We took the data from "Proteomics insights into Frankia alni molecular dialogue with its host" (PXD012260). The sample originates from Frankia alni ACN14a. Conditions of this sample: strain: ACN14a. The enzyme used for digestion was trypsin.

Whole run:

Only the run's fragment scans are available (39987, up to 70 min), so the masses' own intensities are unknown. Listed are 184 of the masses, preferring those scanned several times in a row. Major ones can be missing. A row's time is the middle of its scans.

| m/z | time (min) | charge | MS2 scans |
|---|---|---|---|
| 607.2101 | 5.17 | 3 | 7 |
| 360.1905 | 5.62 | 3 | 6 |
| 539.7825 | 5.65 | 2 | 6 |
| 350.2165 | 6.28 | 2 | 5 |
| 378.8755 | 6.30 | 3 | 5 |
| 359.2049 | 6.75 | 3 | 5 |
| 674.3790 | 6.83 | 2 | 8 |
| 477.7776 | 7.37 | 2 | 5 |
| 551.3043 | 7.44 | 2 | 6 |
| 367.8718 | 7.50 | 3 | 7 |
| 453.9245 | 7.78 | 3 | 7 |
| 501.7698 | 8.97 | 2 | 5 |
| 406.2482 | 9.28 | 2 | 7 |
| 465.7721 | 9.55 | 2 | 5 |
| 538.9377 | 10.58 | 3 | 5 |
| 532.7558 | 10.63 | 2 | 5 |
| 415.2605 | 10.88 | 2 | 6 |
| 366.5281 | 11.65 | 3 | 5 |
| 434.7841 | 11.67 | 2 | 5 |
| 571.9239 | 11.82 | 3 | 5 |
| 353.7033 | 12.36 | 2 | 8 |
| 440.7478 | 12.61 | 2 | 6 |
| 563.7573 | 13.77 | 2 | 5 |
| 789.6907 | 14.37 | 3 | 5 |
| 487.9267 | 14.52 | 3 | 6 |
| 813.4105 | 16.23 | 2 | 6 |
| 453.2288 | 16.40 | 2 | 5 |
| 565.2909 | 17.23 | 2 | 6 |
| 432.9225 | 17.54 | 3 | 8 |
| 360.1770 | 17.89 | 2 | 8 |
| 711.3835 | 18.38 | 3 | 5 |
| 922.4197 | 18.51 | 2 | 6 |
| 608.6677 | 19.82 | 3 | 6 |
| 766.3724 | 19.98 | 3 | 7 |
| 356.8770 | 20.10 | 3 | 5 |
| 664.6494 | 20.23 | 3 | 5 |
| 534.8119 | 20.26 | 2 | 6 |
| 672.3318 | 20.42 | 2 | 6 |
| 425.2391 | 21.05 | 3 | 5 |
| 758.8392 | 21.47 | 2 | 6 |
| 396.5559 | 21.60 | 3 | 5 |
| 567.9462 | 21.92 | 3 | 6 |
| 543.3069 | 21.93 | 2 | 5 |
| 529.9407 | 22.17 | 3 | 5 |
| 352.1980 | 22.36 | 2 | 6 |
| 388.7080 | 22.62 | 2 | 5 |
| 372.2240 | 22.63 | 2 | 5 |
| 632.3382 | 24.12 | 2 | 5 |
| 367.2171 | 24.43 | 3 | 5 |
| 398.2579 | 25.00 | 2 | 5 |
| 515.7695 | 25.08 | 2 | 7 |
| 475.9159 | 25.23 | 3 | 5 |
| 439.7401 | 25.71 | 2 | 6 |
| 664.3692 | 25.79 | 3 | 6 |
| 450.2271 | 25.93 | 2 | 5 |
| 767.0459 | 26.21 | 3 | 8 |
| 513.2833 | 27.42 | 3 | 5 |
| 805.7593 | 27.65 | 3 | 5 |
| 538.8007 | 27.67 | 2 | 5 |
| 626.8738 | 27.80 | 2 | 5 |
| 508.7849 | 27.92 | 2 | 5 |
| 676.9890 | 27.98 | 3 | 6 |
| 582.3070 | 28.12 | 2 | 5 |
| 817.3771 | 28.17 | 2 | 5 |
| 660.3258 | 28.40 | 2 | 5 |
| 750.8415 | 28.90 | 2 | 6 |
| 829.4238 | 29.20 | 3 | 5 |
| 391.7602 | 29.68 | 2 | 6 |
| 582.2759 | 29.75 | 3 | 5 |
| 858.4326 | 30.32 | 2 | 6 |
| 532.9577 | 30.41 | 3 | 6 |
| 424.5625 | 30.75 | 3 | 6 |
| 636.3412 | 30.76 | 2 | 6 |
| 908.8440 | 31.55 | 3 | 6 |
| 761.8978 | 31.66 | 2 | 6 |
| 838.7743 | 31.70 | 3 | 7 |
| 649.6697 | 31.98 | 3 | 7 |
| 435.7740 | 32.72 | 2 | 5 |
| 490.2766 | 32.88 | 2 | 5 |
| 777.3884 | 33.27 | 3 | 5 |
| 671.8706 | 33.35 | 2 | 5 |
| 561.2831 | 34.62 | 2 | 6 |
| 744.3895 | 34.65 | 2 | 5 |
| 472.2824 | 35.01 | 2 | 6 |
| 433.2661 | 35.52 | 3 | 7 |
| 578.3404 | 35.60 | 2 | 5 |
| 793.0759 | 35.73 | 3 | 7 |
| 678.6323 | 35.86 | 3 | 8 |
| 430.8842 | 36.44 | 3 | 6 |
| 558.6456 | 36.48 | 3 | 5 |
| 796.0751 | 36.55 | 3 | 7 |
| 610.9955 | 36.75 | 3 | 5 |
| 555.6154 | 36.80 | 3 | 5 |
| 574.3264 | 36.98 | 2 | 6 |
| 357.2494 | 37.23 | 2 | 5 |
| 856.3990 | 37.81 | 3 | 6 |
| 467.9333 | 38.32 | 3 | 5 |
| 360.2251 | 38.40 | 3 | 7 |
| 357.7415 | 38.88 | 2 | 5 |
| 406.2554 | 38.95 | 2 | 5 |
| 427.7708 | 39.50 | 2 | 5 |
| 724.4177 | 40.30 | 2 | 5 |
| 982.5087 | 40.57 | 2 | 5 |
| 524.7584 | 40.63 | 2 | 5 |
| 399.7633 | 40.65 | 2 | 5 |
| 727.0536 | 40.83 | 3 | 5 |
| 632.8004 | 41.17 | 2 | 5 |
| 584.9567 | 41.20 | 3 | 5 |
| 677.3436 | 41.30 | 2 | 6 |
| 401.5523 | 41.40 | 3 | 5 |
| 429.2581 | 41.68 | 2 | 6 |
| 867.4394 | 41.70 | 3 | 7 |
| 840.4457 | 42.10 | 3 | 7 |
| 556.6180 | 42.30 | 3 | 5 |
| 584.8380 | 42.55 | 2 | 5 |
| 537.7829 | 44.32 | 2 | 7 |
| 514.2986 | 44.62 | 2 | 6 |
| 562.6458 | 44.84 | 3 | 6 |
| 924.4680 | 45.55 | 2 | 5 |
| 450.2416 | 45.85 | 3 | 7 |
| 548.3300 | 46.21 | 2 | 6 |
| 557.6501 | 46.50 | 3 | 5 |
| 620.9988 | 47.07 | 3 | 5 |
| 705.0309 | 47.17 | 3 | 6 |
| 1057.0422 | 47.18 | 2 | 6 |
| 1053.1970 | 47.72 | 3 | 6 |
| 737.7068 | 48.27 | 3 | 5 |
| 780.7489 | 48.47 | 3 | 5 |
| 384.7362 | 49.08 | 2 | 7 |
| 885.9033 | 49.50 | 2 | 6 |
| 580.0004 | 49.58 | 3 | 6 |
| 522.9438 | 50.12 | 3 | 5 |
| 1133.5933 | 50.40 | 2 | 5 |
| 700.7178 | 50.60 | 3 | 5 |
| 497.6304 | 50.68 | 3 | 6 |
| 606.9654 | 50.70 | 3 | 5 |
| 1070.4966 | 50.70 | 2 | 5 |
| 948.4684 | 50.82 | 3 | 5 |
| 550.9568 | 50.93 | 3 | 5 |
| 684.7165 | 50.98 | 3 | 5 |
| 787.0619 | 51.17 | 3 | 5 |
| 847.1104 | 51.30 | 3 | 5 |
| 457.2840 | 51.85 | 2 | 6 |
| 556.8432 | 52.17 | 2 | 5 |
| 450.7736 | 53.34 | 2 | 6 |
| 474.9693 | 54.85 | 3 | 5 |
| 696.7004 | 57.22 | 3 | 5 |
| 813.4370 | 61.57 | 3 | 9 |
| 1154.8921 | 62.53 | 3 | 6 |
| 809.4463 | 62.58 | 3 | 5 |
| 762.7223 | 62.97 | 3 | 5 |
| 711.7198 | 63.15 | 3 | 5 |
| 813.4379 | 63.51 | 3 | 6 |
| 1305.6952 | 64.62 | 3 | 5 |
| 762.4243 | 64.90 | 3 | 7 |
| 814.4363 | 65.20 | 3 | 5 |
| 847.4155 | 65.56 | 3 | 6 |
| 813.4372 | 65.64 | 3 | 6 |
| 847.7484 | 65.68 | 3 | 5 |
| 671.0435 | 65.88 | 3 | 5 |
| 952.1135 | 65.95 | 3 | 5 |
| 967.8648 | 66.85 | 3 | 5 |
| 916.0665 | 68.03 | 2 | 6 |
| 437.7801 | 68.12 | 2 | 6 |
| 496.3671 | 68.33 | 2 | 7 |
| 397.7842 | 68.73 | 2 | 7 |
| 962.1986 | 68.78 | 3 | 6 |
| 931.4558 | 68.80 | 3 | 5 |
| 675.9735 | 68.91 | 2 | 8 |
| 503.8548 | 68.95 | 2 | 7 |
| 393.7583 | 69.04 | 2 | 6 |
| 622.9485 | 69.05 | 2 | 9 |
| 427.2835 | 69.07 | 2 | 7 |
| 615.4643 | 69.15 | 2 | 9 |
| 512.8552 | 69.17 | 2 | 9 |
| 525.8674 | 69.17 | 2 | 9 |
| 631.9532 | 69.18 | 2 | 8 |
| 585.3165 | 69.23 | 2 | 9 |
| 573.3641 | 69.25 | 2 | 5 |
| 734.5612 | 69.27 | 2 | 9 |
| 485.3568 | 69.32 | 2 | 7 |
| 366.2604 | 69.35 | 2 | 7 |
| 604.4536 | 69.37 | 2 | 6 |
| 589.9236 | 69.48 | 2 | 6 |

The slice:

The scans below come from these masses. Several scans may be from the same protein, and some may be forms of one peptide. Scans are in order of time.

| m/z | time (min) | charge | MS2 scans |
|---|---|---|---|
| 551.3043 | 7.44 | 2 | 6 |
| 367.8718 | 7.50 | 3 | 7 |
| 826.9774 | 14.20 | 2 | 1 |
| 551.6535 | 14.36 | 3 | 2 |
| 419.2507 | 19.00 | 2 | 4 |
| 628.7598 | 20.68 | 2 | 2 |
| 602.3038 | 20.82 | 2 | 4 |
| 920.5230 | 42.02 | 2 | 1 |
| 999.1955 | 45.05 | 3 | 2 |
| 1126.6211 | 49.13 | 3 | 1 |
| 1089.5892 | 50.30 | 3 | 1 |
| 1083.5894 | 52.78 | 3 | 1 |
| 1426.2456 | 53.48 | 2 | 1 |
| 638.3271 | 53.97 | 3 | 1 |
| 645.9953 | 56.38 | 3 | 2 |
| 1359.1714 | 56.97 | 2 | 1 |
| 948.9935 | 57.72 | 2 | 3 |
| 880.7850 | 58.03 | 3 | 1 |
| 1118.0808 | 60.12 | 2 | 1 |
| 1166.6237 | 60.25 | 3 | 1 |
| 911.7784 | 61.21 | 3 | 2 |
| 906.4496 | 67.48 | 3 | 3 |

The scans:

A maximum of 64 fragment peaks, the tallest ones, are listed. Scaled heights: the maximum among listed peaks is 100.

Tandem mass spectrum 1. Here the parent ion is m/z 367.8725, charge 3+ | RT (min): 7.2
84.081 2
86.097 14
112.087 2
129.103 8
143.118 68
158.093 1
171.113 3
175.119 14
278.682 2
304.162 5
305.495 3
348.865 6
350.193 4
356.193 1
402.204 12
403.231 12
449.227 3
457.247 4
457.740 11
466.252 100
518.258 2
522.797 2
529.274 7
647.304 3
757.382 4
Peptide matches:
1. GIKREDVER: high
Source protein: Elongation factor Tu (tuf, Q0RRS3)
Matched peaks: 175.119 y1 +R, 304.162 y2 +E, 403.231 y3 +V, 518.258 y4 +D, 647.304 y5 +E, 402.204 y6++ +R, 466.252 y7++ +K, 522.797 y8++ +I, 348.865 y8+++, 171.113 b2 +GI, 350.193 b6++, 158.093 y1-NH3, 457.247 y7-H2O++, 457.740 y7-NH3++, 143.118 a2, 529.274 internal KRED, 84.081 imm K-NH3, 86.097 imm L/I, 112.087 imm R-NH3

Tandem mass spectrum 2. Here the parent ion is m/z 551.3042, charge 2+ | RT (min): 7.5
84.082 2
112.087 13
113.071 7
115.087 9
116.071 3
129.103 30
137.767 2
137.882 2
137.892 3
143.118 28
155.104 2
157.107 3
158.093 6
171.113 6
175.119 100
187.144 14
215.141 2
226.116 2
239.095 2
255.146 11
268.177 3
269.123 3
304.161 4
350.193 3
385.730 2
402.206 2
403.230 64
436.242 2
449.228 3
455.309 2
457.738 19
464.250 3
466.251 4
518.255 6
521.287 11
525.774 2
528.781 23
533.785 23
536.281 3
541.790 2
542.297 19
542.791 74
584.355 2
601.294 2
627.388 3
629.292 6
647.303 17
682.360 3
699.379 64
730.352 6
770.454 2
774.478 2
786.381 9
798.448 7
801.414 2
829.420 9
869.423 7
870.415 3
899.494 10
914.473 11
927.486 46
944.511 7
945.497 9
Same neutral mass as scan 1, in a different charge state and at about the same time. Recurring here: scan 1's b6++, y1, y2, y3, y4, y5, y6++ and y7++.
Peptide matches:
1. GIKREDVER: high
Source protein: Elongation factor Tu (tuf, Q0RRS3)
Matched peaks: 175.119 y1 +R, 304.161 y2 +E, 403.230 y3 +V, 518.255 y4 +D, 647.303 y5 +E, 402.206 y6++ +R, 466.251 y7++ +K, 171.113 b2 +GI, 455.309 b4 +KR, 584.355 b5 +E, 699.379 b6 +D, 350.193 b6++, 798.448 b7 +V, 927.486 b8 +E, 464.250 b8++, 157.107 y1-H2O, 158.093 y1-NH3, 629.292 y5-H2O, 786.381 y6-NH3, 914.473 y7-NH3, 457.738 y7-NH3++, 682.360 b6-NH3, 143.118 a2, 770.454 a7, 899.494 a8, 542.297 parent-H2O++, 542.791 parent-NH3++, 84.082 imm K-NH3, 112.087 imm R-NH3

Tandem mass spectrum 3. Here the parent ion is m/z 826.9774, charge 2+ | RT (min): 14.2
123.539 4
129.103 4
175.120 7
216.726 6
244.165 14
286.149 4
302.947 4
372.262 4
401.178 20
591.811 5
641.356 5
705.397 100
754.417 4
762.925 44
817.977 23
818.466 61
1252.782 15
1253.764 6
Peptide matches:
1. REDVERGQVIVKPK: fairly high
Source protein: Elongation factor Tu (tuf, Q0RRS3)
Matched peaks: 244.165 y2 +PK, 372.262 y3 +K, 1252.782 y11, 286.149 b2 +RE, 401.178 b3 +D, 591.811 b10++, 641.356 b11++ +V, 705.397 b12++ +K, 129.103 y1-H2O, 817.977 parent-H2O++, 818.466 parent-NH3++

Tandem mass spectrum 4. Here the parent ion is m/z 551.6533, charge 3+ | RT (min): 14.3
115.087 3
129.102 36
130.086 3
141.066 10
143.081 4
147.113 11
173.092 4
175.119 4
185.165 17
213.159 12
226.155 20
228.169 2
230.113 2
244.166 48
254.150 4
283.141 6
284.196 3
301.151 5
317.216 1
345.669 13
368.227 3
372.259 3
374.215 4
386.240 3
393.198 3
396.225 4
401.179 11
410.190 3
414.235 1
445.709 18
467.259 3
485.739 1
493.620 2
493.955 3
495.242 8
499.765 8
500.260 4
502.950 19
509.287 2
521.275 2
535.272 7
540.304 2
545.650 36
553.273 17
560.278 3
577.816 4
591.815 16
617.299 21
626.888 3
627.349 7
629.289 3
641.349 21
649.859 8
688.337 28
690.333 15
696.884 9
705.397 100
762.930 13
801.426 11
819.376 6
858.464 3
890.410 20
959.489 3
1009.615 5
The same neutral mass as scan 3, at another charge and at about the same time. Shared peaks include that scan's b3, b10++, b11++, b12++, y2 and y3.
Peptide matches:
1. REDVERGQVIVKPK: high
Source protein: Elongation factor Tu (tuf, Q0RRS3)
Matched peaks: 147.113 y1 +K, 244.166 y2 +P, 372.259 y3 +K, 626.888 y11++, 401.179 b3 +RED, 629.289 b5 +VE, 393.198 b6++ +R, 485.739 b8++ +GQ, 535.272 b9++ +V, 591.815 b10++ +I, 641.349 b11++ +V, 705.397 b12++ +K, 129.102 y1-H2O, 130.086 y1-NH3, 226.155 y2-H2O, 284.196 y5-NH3++, 696.884 b12-NH3++, 545.650 parent-H2O+++, 228.169 internal VK
Another precursor seems to contribute: LVAEHGYTGR, 2+, precursor 551.79. Ions: 175.119 y1, 213.159 b2, 553.273 y5, 690.333 y6, 819.376 y7, 890.410 y8

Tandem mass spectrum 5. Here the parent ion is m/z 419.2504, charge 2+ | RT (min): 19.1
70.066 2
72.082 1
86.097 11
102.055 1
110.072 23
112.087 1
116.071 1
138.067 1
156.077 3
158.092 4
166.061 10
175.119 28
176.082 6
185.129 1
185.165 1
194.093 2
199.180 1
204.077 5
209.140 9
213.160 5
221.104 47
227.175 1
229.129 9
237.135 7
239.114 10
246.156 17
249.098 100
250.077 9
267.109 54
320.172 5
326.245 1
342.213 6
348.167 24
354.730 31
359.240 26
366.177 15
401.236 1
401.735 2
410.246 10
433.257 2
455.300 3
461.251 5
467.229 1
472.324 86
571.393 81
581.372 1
Peptide matches:
1. EHVLLAR: high
Source protein: Elongation factor Tu (tuf, Q0RRS3)
Matched peaks: 175.119 y1 +R, 246.156 y2 +A, 359.240 y3 +L, 472.324 y4 +L, 571.393 y5 +V, 354.730 y6++ +H, 267.109 b2 +EH, 366.177 b3 +V, 158.092 y1-NH3, 229.129 y2-NH3, 342.213 y3-NH3, 455.300 y4-NH3, 249.098 b2-H2O, 348.167 b3-H2O, 461.251 b4-H2O, 102.055 a1, 239.114 a2, 410.246 parent-H2O++, 185.129 internal LA, 185.165 internal VL-CO, 199.180 internal LL-CO, 209.140 internal HV-CO, 213.160 internal VL, 227.175 internal LL, 237.135 internal HV, 326.245 internal VLL, 72.082 imm V, 86.097 imm L/I, 110.072 imm H, 112.087 imm R-NH3

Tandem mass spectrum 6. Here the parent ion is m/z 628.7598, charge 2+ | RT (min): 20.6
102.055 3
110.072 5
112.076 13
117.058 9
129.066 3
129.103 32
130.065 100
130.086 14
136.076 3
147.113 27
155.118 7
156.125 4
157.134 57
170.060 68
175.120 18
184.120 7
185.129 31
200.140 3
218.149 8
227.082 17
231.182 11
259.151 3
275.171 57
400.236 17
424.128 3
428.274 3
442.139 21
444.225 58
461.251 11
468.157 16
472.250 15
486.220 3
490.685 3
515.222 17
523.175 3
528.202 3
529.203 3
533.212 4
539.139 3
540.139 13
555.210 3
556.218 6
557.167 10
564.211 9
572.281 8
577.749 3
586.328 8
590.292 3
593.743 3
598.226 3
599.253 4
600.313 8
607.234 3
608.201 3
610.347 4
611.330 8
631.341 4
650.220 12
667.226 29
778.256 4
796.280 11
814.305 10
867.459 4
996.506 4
Peptide matches:
1. ALEGDKEWGAK with an iron(III) ion in place of three protons (+52.911 Da); the site is not settled: fairly high
Source protein: Elongation factor Tu (tuf, Q0RRS3)
Matched peaks: 147.113 y1 +K, 218.149 y2 +A, 275.171 y3 +G, 461.251 y4 +W, 590.292 y5 +E, 185.129 b2 +AL, 667.226 b6, 129.103 y1-H2O, 130.086 y1-NH3, 200.140 y2-H2O, 444.225 y4-NH3, 572.281 y5-H2O, 778.256 b7-H2O, 157.134 a2, 102.055 imm E

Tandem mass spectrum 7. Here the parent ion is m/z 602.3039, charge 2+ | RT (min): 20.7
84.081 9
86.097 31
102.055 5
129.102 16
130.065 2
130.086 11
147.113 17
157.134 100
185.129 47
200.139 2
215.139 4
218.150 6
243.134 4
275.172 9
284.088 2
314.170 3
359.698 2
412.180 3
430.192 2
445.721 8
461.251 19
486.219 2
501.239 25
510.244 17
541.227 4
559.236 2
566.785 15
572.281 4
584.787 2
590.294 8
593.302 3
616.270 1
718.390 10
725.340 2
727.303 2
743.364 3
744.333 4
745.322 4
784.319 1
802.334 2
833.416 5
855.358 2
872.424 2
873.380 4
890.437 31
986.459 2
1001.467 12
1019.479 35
Against scan 6, this peptide measures about 52.91 Da lighter. The peaks in common include scan 6's b2, y1, y2, y3, y4 and y5.
Peptide matches:
1. ALEGDKEWGAK: high
Source protein: Elongation factor Tu (tuf, Q0RRS3)
Matched peaks: 147.113 y1 +K, 218.150 y2 +A, 275.172 y3 +G, 461.251 y4 +W, 590.294 y5 +E, 718.390 y6 +K, 359.698 y6++, 833.416 y7 +D, 890.437 y8 +G, 445.721 y8++, 1019.479 y9 +E, 510.244 y9++, 566.785 y10++ +L, 185.129 b2 +AL, 314.170 b3 +E, 486.219 b5 +GD, 743.364 b7 +KE, 986.459 b9 +WG, 129.102 y1-H2O, 130.086 y1-NH3, 200.139 y2-H2O, 572.281 y5-H2O, 872.424 y8-H2O, 1001.467 y9-H2O, 501.239 y9-H2O++, 725.340 b7-H2O, 157.134 a2, 593.302 parent-H2O++, 215.139 internal LE-CO, 243.134 internal LE, 430.192 internal EGDK, 84.081 imm K-NH3, 86.097 imm L/I, 102.055 imm E

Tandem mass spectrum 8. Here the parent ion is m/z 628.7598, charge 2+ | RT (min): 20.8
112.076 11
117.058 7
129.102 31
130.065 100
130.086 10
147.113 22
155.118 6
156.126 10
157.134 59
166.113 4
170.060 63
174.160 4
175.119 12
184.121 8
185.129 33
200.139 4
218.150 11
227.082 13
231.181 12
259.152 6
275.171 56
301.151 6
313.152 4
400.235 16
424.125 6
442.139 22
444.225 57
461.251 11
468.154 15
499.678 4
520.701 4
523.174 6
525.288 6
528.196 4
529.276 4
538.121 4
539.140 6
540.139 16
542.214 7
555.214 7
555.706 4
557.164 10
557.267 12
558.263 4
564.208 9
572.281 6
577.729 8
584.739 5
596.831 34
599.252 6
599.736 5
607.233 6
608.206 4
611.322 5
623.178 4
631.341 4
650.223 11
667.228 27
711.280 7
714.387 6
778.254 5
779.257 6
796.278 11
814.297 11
Same precursor as scan 6 and at about the same time. A modification may sit on another residue here, which would move the fragments between the two sites. Recurring here: that scan's b2, b6, y1, y2, y3 and y4.
Peptide matches:
1. ALEGDKEWGAK + an iron(III) ion in place of three protons (+52.911 Da) (site open): fairly high
Source protein: Elongation factor Tu (tuf, Q0RRS3)
Matched peaks: 147.113 y1 +K, 218.150 y2 +A, 275.171 y3 +G, 461.251 y4 +W, 185.129 b2 +AL, 667.228 b6, 555.706 b10++, 129.102 y1-H2O, 130.086 y1-NH3, 200.139 y2-H2O, 444.225 y4-NH3, 572.281 y5-H2O, 778.254 b7-H2O, 157.134 a2

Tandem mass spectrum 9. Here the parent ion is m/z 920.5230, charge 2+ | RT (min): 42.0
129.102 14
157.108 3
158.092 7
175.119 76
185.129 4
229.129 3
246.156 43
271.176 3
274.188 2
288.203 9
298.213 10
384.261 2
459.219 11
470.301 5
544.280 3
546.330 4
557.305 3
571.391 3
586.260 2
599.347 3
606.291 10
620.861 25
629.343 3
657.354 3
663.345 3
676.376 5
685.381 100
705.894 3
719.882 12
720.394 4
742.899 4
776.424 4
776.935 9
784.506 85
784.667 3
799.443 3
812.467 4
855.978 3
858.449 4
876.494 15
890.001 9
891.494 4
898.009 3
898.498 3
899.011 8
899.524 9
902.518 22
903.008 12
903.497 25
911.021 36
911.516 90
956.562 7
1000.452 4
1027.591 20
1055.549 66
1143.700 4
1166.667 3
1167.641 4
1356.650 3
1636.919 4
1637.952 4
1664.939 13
Peptide matches:
1. KLLDEGRAGDNVGLLLR selected as M+1: high
Source protein: Elongation factor Tu (tuf, Q0RRS3)
Matched peaks: 175.119 y1 +R, 288.203 y2 +L, 571.391 y5 +GLL, 784.506 y7 +NV, 899.524 y8 +D, 956.562 y9 +G, 1027.591 y10 +A, 620.861 y12++ +GR, 685.381 y13++ +E, 742.899 y14++ +D, 799.443 y15++ +L, 855.978 y16++ +L, 470.301 b4, 599.347 b5 +E, 812.467 b7 +GR, 1055.549 b10 +AGD, 663.345 b13++ +NVG, 719.882 b14++ +L, 776.424 b15++ +L, 1664.939 b16 +L, 157.108 y1-H2O, 158.092 y1-NH3, 271.176 y2-NH3, 384.261 y3-NH3, 1166.667 y11-NH3, 676.376 y13-H2O++, 911.021 parent-H2O++, 911.516 parent-NH3++

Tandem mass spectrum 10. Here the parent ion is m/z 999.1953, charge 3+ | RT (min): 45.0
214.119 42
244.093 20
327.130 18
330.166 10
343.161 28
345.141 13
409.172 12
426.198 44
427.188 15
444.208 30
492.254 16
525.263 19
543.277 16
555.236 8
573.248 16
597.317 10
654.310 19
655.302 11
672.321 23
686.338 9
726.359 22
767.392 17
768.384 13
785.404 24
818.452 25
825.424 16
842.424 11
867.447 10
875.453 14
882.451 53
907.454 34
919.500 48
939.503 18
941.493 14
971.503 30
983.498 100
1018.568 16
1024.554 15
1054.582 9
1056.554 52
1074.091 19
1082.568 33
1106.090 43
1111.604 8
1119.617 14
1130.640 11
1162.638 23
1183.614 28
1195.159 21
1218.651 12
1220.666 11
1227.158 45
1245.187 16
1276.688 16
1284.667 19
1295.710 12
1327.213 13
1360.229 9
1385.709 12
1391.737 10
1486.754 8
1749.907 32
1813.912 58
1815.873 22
Peptide matches:
1. VNETVEIVGIKPETTTTTVTGVEM[Oxidation]FRK: high
Source protein: Elongation factor Tu (tuf, Q0RRS3)
Matched peaks: 597.317 y4, 726.359 y5 +E, 825.424 y6 +V, 882.451 y7 +G, 983.498 y8 +T, 492.254 y8++, 1082.568 y9 +V, 1183.614 y10 +T, 1284.667 y11 +T, 1385.709 y12 +T, 1486.754 y13 +T, 1813.912 y16 +PET, 907.454 y16++, 971.503 y17++ +K, 1056.554 y19++ +GI, 1106.090 y20++ +V, 1162.638 y21++ +I, 1227.158 y22++ +E, 1276.688 y23++ +V, 1327.213 y24++ +T, 1391.737 y25++ +E, 214.119 b2 +VN, 343.161 b3 +E, 444.208 b4 +T, 543.277 b5 +V, 672.321 b6 +E, 785.404 b7 +I, 941.493 b9 +VG, 1054.582 b10 +I, 818.452 y7-CH4SO, 919.500 y8-CH4SO, 1018.568 y9-CH4SO, 1119.617 y10-CH4SO, 1220.666 y11-CH4SO, 1749.907 y16-CH4SO, 875.453 y16-CH4SO++, 939.503 y17-CH4SO++, 1024.554 y19-CH4SO++, 1074.091 y20-CH4SO++, 1195.159 y22-CH4SO++, 426.198 b4-H2O, 525.263 b5-H2O, 654.310 b6-H2O, 767.392 b7-H2O, 768.384 b7-NH3, 867.447 b8-NH3, 244.093 internal NE, 327.130 internal NET-H2O, 330.166 internal ETV, 345.141 internal NET

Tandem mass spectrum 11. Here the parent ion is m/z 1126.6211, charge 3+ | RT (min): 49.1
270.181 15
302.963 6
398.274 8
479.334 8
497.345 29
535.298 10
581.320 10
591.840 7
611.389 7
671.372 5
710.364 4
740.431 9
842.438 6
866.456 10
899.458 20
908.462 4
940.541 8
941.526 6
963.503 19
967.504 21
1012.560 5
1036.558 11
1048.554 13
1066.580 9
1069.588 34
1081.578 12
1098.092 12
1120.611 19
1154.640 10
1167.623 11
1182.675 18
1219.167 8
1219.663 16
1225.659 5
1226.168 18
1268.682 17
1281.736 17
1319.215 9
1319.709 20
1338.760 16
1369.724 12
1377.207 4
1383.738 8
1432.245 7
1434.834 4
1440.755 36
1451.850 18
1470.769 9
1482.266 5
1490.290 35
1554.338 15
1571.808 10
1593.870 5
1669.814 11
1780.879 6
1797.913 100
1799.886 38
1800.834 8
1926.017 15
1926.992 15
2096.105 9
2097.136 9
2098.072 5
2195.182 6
Peptide matches:
1. GIVKVNETVEIVGIKPETTTTTVTGVEMFRK selected as M+1: high
Source protein: Elongation factor Tu (tuf, Q0RRS3)
Matched peaks: 581.320 y4, 710.364 y5 +E, 866.456 y7 +GV, 967.504 y8 +T, 1066.580 y9 +V, 1167.623 y10 +T, 1268.682 y11 +T, 1369.724 y12 +T, 1470.769 y13 +T, 1571.808 y14 +T, 1797.913 y16 +PE, 899.458 y16++, 1926.017 y17 +K, 963.503 y17++, 2096.105 y19 +GI, 1048.554 y19++, 2195.182 y20 +V, 1098.092 y20++, 1154.640 y21++ +I, 1219.167 y22++ +E, 1319.215 y24++ +TV, 1383.738 y25++ +E, 1440.755 y26++ +N, 1490.290 y27++ +V, 1554.338 y28++ +K, 1036.558 y28+++, 270.181 b3 +GIV, 398.274 b4 +K, 497.345 b5 +V, 611.389 b6 +N, 740.431 b7 +E, 940.541 b9 +TV, 1069.588 b10 +E, 535.298 b10++, 1182.675 b11 +I, 591.840 b11++, 1281.736 b12 +V, 1338.760 b13 +G, 1451.850 b14 +I, 1780.879 y16-NH3, 1432.245 y26-NH3++, 479.334 b5-H2O, 1434.834 b14-NH3, 1120.611 parent-NH3+++, 1219.663 y22++ isotope, 1319.709 y24++ isotope

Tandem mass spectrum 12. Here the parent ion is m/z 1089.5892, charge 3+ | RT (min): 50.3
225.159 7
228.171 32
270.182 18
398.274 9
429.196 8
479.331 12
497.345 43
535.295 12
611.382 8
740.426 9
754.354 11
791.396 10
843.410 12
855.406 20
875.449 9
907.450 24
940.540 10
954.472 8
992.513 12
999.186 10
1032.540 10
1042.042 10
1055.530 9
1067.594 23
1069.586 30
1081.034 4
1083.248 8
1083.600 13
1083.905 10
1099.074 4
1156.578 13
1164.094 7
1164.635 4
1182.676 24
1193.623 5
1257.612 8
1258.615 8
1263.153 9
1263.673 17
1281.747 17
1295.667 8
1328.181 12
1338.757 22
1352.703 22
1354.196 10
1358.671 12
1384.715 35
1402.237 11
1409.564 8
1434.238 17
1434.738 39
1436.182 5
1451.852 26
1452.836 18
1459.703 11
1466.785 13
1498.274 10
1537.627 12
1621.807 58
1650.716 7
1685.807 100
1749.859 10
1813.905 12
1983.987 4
Peptide matches:
1. GIVKVNETVEIVGIKPETTTTTVTGVEM[Oxidation]FR selected as M+2: high
Source protein: Elongation factor Tu (tuf, Q0RRS3)
Matched peaks: 754.354 y6, 855.406 y7 +T, 954.472 y8 +V, 1055.530 y9 +T, 1156.578 y10 +T, 1257.612 y11 +T, 1358.671 y12 +T, 1459.703 y13 +T, 1685.807 y15 +PE, 843.410 y15++, 1813.905 y16 +K, 907.450 y16++, 1983.987 y18 +GI, 992.513 y18++, 1042.042 y19++ +V, 1263.153 y23++, 1384.715 y25++ +NE, 1434.238 y26++ +V, 1498.274 y27++ +K, 270.182 b3 +GIV, 398.274 b4 +K, 497.345 b5 +V, 611.382 b6 +N, 740.426 b7 +E, 940.540 b9 +TV, 1069.586 b10 +E, 535.295 b10++, 1182.676 b11 +I, 1281.747 b12 +V, 1338.757 b13 +G, 1451.852 b14 +I, 1193.623 y11-CH4SO, 1621.807 y15-CH4SO, 1352.703 y25-CH4SO++, 1402.237 y26-CH4SO++, 479.331 b5-H2O, 1083.248 parent-NH3+++, 228.171 internal VK, 429.196 internal PETT, 1258.615 y11 isotope, 1434.738 y26++ isotope

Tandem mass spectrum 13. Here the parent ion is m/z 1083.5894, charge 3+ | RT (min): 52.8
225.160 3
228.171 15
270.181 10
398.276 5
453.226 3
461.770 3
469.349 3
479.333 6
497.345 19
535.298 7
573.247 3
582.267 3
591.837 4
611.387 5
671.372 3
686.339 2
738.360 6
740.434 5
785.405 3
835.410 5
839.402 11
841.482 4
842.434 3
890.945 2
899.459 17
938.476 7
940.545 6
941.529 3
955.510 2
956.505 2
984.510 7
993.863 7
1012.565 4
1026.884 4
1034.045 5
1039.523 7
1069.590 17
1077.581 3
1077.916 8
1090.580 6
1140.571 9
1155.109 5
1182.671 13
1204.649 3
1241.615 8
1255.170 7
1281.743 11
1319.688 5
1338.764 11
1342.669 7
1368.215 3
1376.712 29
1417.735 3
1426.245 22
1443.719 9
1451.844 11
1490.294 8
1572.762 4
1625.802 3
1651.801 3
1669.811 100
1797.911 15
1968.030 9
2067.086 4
Peptide matches:
1. GIVKVNETVEIVGIKPETTTTTVTGVEMFR: high
Source protein: Elongation factor Tu (tuf, Q0RRS3)
Matched peaks: 453.226 y3 +MFR, 582.267 y4 +E, 738.360 y6 +GV, 839.402 y7 +T, 938.476 y8 +V, 1039.523 y9 +T, 1140.571 y10 +T, 1241.615 y11 +T, 1342.669 y12 +T, 1443.719 y13 +T, 1572.762 y14 +E, 1669.811 y15 +P, 835.410 y15++, 1797.911 y16 +K, 899.459 y16++, 1968.030 y18 +GI, 984.510 y18++, 2067.086 y19 +V, 1034.045 y19++, 1090.580 y20++ +I, 1155.109 y21++ +E, 1204.649 y22++ +V, 1255.170 y23++ +T, 1319.688 y24++ +E, 1376.712 y25++ +N, 1426.245 y26++ +V, 1490.294 y27++ +K, 993.863 y27+++, 1026.884 y28+++ +V, 270.181 b3 +GIV, 398.276 b4 +K, 497.345 b5 +V, 611.387 b6 +N, 740.434 b7 +E, 841.482 b8 +T, 940.545 b9 +V, 1069.590 b10 +E, 535.298 b10++, 1182.671 b11 +I, 591.837 b11++, 1281.743 b12 +V, 1338.764 b13 +G, 1451.844 b14 +I, 1651.801 y15-H2O, 890.945 y16-NH3++, 1417.735 y26-NH3++, 479.333 b5-H2O, 461.770 b9-H2O++, 469.349 a5, 1077.581 parent-H2O+++, 1077.916 parent-NH3+++, 228.171 internal VK

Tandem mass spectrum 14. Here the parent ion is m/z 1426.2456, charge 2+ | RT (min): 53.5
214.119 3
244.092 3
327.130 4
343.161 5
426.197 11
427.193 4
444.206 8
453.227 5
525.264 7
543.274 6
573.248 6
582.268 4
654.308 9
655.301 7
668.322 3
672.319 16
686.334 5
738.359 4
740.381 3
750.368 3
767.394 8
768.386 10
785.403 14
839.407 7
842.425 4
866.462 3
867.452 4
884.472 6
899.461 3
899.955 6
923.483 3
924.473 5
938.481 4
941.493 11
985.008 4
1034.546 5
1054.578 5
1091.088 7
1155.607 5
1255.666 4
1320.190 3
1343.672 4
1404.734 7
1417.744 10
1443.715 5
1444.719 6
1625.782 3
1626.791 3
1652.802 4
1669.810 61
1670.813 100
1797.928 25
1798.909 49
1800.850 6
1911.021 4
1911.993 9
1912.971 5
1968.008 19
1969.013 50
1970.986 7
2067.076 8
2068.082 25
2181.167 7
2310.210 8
Against scan 13, this peptide measures about 397.27 Da lighter. Recurring here: that scan's y6, y7, y8, y13, y15, y16++, y18 and y19. Moved by the same mass: scan 13's b6 to 214.119 (b2 here), b7 to 343.161 (b3 here), b8 to 444.206 (b4 here), b9 to 543.274 (b5 here), b10 to 672.319 (b6 here).
Peptide matches:
1. VNETVEIVGIKPETTTTTVTGVEMFR: high
Source protein: Elongation factor Tu (tuf, Q0RRS3)
Matched peaks: 453.227 y3 +MFR, 582.268 y4 +E, 738.359 y6 +GV, 839.407 y7 +T, 938.481 y8 +V, 1443.715 y13, 1669.810 y15 +PE, 899.461 y16++ +K, 1968.008 y18 +GI, 2067.076 y19 +V, 214.119 b2 +VN, 343.161 b3 +E, 444.206 b4 +T, 543.274 b5 +V, 672.319 b6 +E, 785.403 b7 +I, 884.472 b8 +V, 941.493 b9 +G, 1054.578 b10 +I, 426.197 b4-H2O, 525.264 b5-H2O, 654.308 b6-H2O, 767.394 b7-H2O, 866.462 b8-H2O, 867.452 b8-NH3, 923.483 b9-H2O, 924.473 b9-NH3, 244.092 internal NE, 899.955 y16++ isotope, 1444.719 y13 isotope, 1670.813 y15 isotope

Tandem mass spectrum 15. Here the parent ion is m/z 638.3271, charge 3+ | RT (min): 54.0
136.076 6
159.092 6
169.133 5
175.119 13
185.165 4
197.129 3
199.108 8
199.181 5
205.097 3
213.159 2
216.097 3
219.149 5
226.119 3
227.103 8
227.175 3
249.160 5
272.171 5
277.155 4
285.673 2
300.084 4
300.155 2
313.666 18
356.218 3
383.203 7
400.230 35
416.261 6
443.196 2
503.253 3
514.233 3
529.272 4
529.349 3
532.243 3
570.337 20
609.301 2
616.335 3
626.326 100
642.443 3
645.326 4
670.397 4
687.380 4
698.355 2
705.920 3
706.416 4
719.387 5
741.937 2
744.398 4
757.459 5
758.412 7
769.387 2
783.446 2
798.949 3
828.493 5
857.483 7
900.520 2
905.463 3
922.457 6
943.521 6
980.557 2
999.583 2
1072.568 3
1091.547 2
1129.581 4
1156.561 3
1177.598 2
Peptide matches:
1. LLELM[Oxidation]AAVDDSIPEPQR: high
Source protein: Elongation factor Tu (tuf, Q0RRS3)
Matched peaks: 175.119 y1 +R, 400.230 y3 +PQ, 529.272 y4 +E, 626.326 y5 +P, 313.666 y5++, 227.175 b2 +LL, 356.218 b3 +E, 616.335 b5 +LM[Oxidation], 687.380 b6 +A, 758.412 b7 +A, 857.483 b8 +V, 383.203 y3-NH3, 609.301 y5-NH3, 1156.561 b11-H2O, 199.181 a2, 199.108 internal PE-CO, 226.119 internal PQ, 227.103 internal PE, 503.253 internal LELM[Oxidation]

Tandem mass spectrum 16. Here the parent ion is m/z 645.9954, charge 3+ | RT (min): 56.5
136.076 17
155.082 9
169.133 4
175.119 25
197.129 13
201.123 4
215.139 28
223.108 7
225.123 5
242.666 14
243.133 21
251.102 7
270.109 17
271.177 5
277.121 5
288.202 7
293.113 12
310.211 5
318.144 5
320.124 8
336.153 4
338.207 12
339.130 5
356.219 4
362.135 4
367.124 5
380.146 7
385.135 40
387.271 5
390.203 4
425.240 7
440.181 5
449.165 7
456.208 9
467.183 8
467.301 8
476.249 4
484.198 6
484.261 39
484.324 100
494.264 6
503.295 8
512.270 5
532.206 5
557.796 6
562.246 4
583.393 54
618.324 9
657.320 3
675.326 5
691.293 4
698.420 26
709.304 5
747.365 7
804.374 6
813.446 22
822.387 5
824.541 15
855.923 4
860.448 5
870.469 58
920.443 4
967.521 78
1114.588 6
Peptide matches:
1. ELLSSYEFPGDDVPVIR: high
Source protein: Elongation factor Tu (tuf, Q0RRS3)
Matched peaks: 175.119 y1 +R, 288.202 y2 +I, 387.271 y3 +V, 484.324 y4 +P, 242.666 y4++, 583.393 y5 +V, 698.420 y6 +D, 813.446 y7 +D, 870.469 y8 +G, 967.521 y9 +P, 484.261 y9++, 1114.588 y10 +F, 557.796 y10++, 747.365 y13++ +SYE, 243.133 b2 +EL, 356.219 b3 +L, 822.387 b7, 271.177 y2-NH3, 467.301 y4-NH3, 225.123 b2-H2O, 338.207 b3-H2O, 425.240 b4-H2O, 512.270 b5-H2O, 804.374 b7-H2O, 215.139 a2, 155.082 internal PG, 169.133 internal VP-CO, 197.129 internal VP, 201.123 internal LS, 223.108 internal SY-CO, 251.102 internal SY, 270.109 internal PGD, 293.113 internal YE, 310.211 internal PVI, 362.135 internal SYE-H2O, 380.146 internal SYE, 385.135 internal PGDD, 440.181 internal YEF, 136.076 imm Y

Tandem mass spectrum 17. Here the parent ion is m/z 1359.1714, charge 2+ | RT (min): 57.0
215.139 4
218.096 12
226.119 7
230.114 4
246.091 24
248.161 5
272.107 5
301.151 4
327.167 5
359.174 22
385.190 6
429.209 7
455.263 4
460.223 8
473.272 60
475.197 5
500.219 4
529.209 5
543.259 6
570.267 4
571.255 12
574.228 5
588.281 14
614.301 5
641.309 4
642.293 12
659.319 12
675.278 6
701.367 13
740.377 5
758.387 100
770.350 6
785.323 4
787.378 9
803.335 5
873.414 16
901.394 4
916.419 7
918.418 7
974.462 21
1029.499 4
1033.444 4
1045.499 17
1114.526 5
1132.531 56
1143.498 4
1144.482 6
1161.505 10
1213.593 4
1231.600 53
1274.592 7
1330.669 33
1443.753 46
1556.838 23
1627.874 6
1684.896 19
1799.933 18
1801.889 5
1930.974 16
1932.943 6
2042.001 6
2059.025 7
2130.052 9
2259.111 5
Peptide matches:
1. NMITGAAQMDGAILVVSATDGPMPQTK: high
Source protein: Elongation factor Tu (tuf, Q0RRS3)
Matched peaks: 248.161 y2 +TK, 473.272 y4 +PQ, 701.367 y6 +PM, 758.387 y7 +G, 873.414 y8 +D, 974.462 y9 +T, 1045.499 y10 +A, 1132.531 y11 +S, 1231.600 y12 +V, 1330.669 y13 +V, 1443.753 y14 +L, 1556.838 y15 +I, 1627.874 y16 +A, 1684.896 y17 +G, 1799.933 y18 +D, 1930.974 y19 +M, 2059.025 y20 +Q, 2130.052 y21 +A, 246.091 b2 +NM, 359.174 b3 +I, 460.223 b4 +T, 588.281 b6 +GA, 659.319 b7 +A, 787.378 b8 +Q, 918.418 b9 +M, 1033.444 b10 +D, 1161.505 b12 +GA, 1274.592 b13 +I, 455.263 y4-H2O, 740.377 y7-H2O, 1114.526 y11-H2O, 1213.593 y12-H2O, 2042.001 y20-NH3, 500.219 b5-NH3, 570.267 b6-H2O, 571.255 b6-NH3, 641.309 b7-H2O, 642.293 b7-NH3, 770.350 b8-NH3, 901.394 b9-NH3, 1143.498 b12-H2O, 1144.482 b12-NH3, 218.096 a2, 215.139 internal IT, 226.119 internal PQ, 230.114 internal QT, 301.151 internal TGAA, 327.167 internal PQT

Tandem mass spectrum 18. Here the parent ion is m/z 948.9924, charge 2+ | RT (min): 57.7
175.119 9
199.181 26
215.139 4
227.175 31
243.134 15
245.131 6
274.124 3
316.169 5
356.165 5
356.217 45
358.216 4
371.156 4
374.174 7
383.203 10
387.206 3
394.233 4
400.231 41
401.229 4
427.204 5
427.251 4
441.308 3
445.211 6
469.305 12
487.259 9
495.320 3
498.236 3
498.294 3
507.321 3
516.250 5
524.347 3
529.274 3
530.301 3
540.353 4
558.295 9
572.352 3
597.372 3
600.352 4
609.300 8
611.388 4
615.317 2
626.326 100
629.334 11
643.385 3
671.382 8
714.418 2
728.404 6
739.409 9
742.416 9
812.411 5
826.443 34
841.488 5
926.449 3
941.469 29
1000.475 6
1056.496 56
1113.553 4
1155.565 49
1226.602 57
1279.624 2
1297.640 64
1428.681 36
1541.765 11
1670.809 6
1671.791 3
Compared with scan 15, this peptide measures about 15.99 Da lighter. Shared peaks include scan 15's b2, b3, y1, y3, y4 and y5. Shifted by that mass: scan 15's b6 to 671.382, b7 to 742.416, b8 to 841.488.
Peptide matches:
1. LLELMAAVDDSIPEPQR: high
Source protein: Elongation factor Tu (tuf, Q0RRS3)
Matched peaks: 175.119 y1 +R, 400.231 y3 +PQ, 529.274 y4 +E, 626.326 y5 +P, 739.409 y6 +I, 826.443 y7 +S, 941.469 y8 +D, 1056.496 y9 +D, 1155.565 y10 +V, 1226.602 y11 +A, 1297.640 y12 +A, 1428.681 y13 +M, 1541.765 y14 +L, 1670.809 y15 +E, 227.175 b2 +LL, 356.217 b3 +E, 469.305 b4 +L, 671.382 b6 +MA, 742.416 b7 +A, 841.488 b8 +V, 383.203 y3-NH3, 609.300 y5-NH3, 1279.624 y12-H2O, 199.181 a2, 441.308 a4, 643.385 a6, 714.418 a7, 215.139 internal LE-CO, 243.134 internal LE, 245.131 internal LM, 274.124 internal MAA, 316.169 internal LMA, 356.165 internal ELM-H2O, 374.174 internal ELM, 387.206 internal LMAA, 445.211 internal ELMA, 487.259 internal LELM

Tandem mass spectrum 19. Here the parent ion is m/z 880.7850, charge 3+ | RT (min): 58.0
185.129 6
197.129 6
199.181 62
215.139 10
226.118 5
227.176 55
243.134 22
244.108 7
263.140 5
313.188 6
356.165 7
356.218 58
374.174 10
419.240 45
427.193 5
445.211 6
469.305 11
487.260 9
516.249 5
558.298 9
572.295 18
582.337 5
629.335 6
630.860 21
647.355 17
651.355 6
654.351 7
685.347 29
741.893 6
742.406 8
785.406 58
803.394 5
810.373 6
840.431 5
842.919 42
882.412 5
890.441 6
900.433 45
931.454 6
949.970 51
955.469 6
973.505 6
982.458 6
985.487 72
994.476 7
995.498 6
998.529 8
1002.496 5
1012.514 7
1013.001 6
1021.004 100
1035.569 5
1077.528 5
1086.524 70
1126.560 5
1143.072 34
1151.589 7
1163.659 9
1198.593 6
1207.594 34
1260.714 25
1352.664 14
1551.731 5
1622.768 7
Relative to scan 18, this peptide measures about 743.36 Da heavier. The peaks in common include that scan's b2, b3 and b4.
Peptide matches:
1. LLELMAAVDDSIPEPQRDIDRPF: high
Source protein: Elongation factor Tu (tuf, Q0RRS3)
Matched peaks: 263.140 y2 +PF, 419.240 y3 +R, 647.355 y5 +ID, 572.295 y9++, 685.347 y11++ +PE, 741.893 y12++ +I, 785.406 y13++ +S, 842.919 y14++ +D, 900.433 y15++ +D, 949.970 y16++ +V, 985.487 y17++ +A, 1021.004 y18++ +A, 1086.524 y19++ +M, 1143.072 y20++ +L, 1207.594 y21++ +E, 227.176 b2 +LL, 356.218 b3 +E, 469.305 b4 +L, 629.335 y5-H2O, 1126.560 y9-NH3, 1352.664 y11-NH3, 1077.528 y19-H2O++, 1198.593 y21-H2O++, 582.337 b5-H2O, 199.181 a2, 215.139 internal LE-CO, 226.118 internal PQ, 243.134 internal LE, 356.165 internal ELM-H2O, 374.174 internal ELM, 445.211 internal ELMA, 487.260 internal LELM

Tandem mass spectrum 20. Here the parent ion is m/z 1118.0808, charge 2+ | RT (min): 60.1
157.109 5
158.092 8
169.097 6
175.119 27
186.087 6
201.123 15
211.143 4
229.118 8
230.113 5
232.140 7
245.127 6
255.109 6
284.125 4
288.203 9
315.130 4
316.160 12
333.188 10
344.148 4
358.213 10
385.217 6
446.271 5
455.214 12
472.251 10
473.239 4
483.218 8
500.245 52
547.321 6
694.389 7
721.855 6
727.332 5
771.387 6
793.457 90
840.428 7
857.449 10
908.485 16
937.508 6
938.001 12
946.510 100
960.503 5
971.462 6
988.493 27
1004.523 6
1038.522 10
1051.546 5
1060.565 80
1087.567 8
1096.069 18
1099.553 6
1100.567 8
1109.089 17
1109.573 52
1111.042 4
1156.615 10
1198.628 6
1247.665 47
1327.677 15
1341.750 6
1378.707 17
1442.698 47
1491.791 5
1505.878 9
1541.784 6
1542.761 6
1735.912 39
Peptide matches:
1. DIDRPFLMPIEDVFTITGR: high
Source protein: Elongation factor Tu (tuf, Q0RRS3)
Matched peaks: 175.119 y1 +R, 232.140 y2 +G, 333.188 y3 +T, 446.271 y4 +I, 547.321 y5 +T, 694.389 y6 +F, 793.457 y7 +V, 908.485 y8 +D, 1247.665 y11 +PIE, 1378.707 y12 +M, 1491.791 y13 +L, 1735.912 y15 +PF, 946.510 y16++ +R, 1060.565 y18++ +ID, 229.118 b2 +DI, 344.148 b3 +D, 500.245 b4 +R, 857.449 b7 +PFL, 988.493 b8 +M, 1198.628 b10 +PI, 1327.677 b11 +E, 1442.698 b12 +D, 721.855 b12++, 771.387 b13++ +V, 157.109 y1-H2O, 158.092 y1-NH3, 316.160 y3-NH3, 937.508 y16-H2O++, 938.001 y16-NH3++, 483.218 b4-NH3, 840.428 b7-NH3, 971.462 b8-NH3, 201.123 a2, 472.251 a4, 960.503 a8, 1109.573 parent-NH3++, 211.143 internal PI, 245.127 internal PF, 358.213 internal PFL, 385.217 internal IDR, 455.214 internal PIED

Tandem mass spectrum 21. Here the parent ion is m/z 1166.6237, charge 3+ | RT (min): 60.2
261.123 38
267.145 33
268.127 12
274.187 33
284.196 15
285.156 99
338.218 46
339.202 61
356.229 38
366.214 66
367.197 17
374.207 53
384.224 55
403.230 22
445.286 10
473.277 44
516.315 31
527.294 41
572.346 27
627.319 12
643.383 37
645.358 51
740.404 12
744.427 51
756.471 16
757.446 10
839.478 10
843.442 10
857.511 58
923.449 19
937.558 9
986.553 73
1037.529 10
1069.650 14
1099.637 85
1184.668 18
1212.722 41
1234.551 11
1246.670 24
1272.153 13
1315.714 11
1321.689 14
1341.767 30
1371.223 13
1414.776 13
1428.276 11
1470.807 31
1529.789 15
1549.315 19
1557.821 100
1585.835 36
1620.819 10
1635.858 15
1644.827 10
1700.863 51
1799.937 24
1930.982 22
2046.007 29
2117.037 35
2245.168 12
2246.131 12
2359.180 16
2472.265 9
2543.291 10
Peptide matches:
1. QVGVPYIVVALNKADMVDDEEILELVELEVR: high
Source protein: Elongation factor Tu (tuf, Q0RRS3)
Matched peaks: 274.187 y2 +VR, 403.230 y3 +E, 516.315 y4 +L, 645.358 y5 +E, 744.427 y6 +V, 857.511 y7 +L, 986.553 y8 +E, 1099.637 y9 +L, 1212.722 y10 +I, 1341.767 y11 +E, 1470.807 y12 +E, 1585.835 y13 +D, 1700.863 y14 +D, 1799.937 y15 +V, 1930.982 y16 +M, 2046.007 y17 +D, 2117.037 y18 +A, 2359.180 y20 +NK, 2472.265 y21 +L, 2543.291 y22 +A, 1272.153 y22++, 1321.689 y23++ +V, 1371.223 y24++ +V, 1557.821 y27++ +PYI, 1635.858 y29++ +GV, 285.156 b3 +QVG, 384.224 b4 +V, 1549.315 y27-NH3++, 267.145 b3-H2O, 268.127 b3-NH3, 366.214 b4-H2O, 367.197 b4-NH3, 627.319 b6-NH3, 740.404 b7-NH3, 937.558 b9-H2O, 356.229 a4, 261.123 internal PY, 284.196 internal VAL, 374.207 internal PYI, 473.277 internal VPYI, 572.346 internal PYIVV, 643.383 internal PYIVVA

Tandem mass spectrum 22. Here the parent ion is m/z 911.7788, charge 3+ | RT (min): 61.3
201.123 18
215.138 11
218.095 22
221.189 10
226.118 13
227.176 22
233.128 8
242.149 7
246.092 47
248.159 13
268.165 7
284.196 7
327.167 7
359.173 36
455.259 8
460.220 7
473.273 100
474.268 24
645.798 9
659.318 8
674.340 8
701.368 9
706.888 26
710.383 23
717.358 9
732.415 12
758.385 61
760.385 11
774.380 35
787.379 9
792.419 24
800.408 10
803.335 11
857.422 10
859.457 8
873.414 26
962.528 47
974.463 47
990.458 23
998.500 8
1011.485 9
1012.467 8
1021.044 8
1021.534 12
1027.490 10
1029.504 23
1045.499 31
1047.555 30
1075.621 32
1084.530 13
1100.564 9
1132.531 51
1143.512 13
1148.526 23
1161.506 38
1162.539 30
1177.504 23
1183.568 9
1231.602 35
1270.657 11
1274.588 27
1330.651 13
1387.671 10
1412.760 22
Relative to scan 17, the neutral mass is about 15.99 Da heavier. Shared peaks include that scan's y6, y7, y8, y9, y10, y11, y12 and y13. Moved by the same mass: scan 17's b12 to 1177.504.
Peptide matches:
1. NMITGAAQM[Oxidation]DGAILVVSATDGPMPQTK: high
Source protein: Elongation factor Tu (tuf, Q0RRS3)
Matched peaks: 248.159 y2 +TK, 473.273 y4 +PQ, 701.368 y6 +PM, 758.385 y7 +G, 873.414 y8 +D, 974.463 y9 +T, 1045.499 y10 +A, 1132.531 y11 +S, 1231.602 y12 +V, 1330.651 y13 +V, 246.092 b2 +NM, 359.173 b3 +I, 460.220 b4 +T, 659.318 b7 +GAA, 787.379 b8 +Q, 1177.504 b12, 455.259 y4-H2O, 1027.490 y10-H2O, 1029.504 y20-NH3++, 218.095 a2, 215.138 internal IT, 226.118 internal PQ, 227.176 internal IL, 242.149 internal GAI, 327.167 internal PQT

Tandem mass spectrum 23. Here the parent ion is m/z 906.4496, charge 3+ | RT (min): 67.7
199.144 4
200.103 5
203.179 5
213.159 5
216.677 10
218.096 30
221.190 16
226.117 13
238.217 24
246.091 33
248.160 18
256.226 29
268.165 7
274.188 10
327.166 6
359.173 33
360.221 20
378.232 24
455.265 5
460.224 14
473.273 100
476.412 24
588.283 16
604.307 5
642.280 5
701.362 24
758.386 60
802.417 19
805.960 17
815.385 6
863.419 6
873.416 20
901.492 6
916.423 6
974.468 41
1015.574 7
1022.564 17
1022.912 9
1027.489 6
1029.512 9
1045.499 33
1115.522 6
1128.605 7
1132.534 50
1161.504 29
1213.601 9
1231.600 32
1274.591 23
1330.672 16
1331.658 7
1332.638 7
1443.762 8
The same neutral mass as scan 17, at another charge, but 11 min later. Recurring here: that scan's y7, y8, y9, y10, y11, y12, y13 and y14.
Peptide matches:
1. NMITGAAQMDGAILVVSATDGPMPQTK: high
Source protein: Elongation factor Tu (tuf, Q0RRS3)
Matched peaks: 248.160 y2 +TK, 473.273 y4 +PQ, 701.362 y6 +PM, 758.386 y7 +G, 873.416 y8 +D, 974.468 y9 +T, 1045.499 y10 +A, 1132.534 y11 +S, 1231.600 y12 +V, 1330.672 y13 +V, 1443.762 y14 +L, 246.091 b2 +NM, 359.173 b3 +I, 460.224 b4 +T, 588.283 b6 +GA, 1161.504 b12, 1274.591 b13 +I, 455.265 y4-H2O, 1027.489 y10-H2O, 1213.601 y12-H2O, 218.096 a2, 199.144 internal VV, 200.103 internal AQ, 213.159 internal LV, 226.117 internal PQ, 327.166 internal PQT

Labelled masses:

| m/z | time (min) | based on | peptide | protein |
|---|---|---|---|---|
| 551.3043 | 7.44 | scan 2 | GIKREDVER | tuf |
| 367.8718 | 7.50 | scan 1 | GIKREDVER | tuf |
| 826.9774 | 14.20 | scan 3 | REDVERGQVIVKPK | tuf |
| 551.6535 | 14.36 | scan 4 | REDVERGQVIVKPK | tuf |
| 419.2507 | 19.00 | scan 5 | EHVLLAR | tuf |
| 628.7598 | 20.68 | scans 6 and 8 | ALEGDKEWGAK with an iron(III) ion in place of three protons (+52.911 Da); the site is not settled | tuf |
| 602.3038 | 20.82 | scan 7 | ALEGDKEWGAK | tuf |
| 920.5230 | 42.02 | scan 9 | KLLDEGRAGDNVGLLLR selected as M+1 | tuf |
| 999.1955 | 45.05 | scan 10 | VNETVEIVGIKPETTTTTVTGVEM[Oxidation]FRK | tuf |
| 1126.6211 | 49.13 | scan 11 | GIVKVNETVEIVGIKPETTTTTVTGVEMFRK selected as M+1 | tuf |
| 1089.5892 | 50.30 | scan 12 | GIVKVNETVEIVGIKPETTTTTVTGVEM[Oxidation]FR selected as M+2 | tuf |
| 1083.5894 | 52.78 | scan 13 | GIVKVNETVEIVGIKPETTTTTVTGVEMFR | tuf |
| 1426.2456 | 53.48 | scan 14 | VNETVEIVGIKPETTTTTVTGVEMFR | tuf |
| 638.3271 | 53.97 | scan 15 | LLELM[Oxidation]AAVDDSIPEPQR | tuf |
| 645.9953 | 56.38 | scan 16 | ELLSSYEFPGDDVPVIR | tuf |
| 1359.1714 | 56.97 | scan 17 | NMITGAAQMDGAILVVSATDGPMPQTK | tuf |
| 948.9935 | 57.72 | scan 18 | LLELMAAVDDSIPEPQR | tuf |
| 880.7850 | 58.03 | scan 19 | LLELMAAVDDSIPEPQRDIDRPF | tuf |
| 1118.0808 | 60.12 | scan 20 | DIDRPFLMPIEDVFTITGR | tuf |
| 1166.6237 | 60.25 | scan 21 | QVGVPYIVVALNKADMVDDEEILELVELEVR | tuf |
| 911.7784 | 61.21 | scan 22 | NMITGAAQM[Oxidation]DGAILVVSATDGPMPQTK | tuf |
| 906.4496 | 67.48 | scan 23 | NMITGAAQMDGAILVVSATDGPMPQTK | tuf |

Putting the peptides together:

- Scans 1, 2, 3, 4, 5, 6, 7, 8, 9, 10, 11, 12, 13, 14, 15, 16, 17, 18, 19, 20, 21, 22 and 23: 15 peptides of Elongation factor Tu (tuf, Q0RRS3). These scans cover residues 93-174, 180-226 and 237-300 of its 397 residues.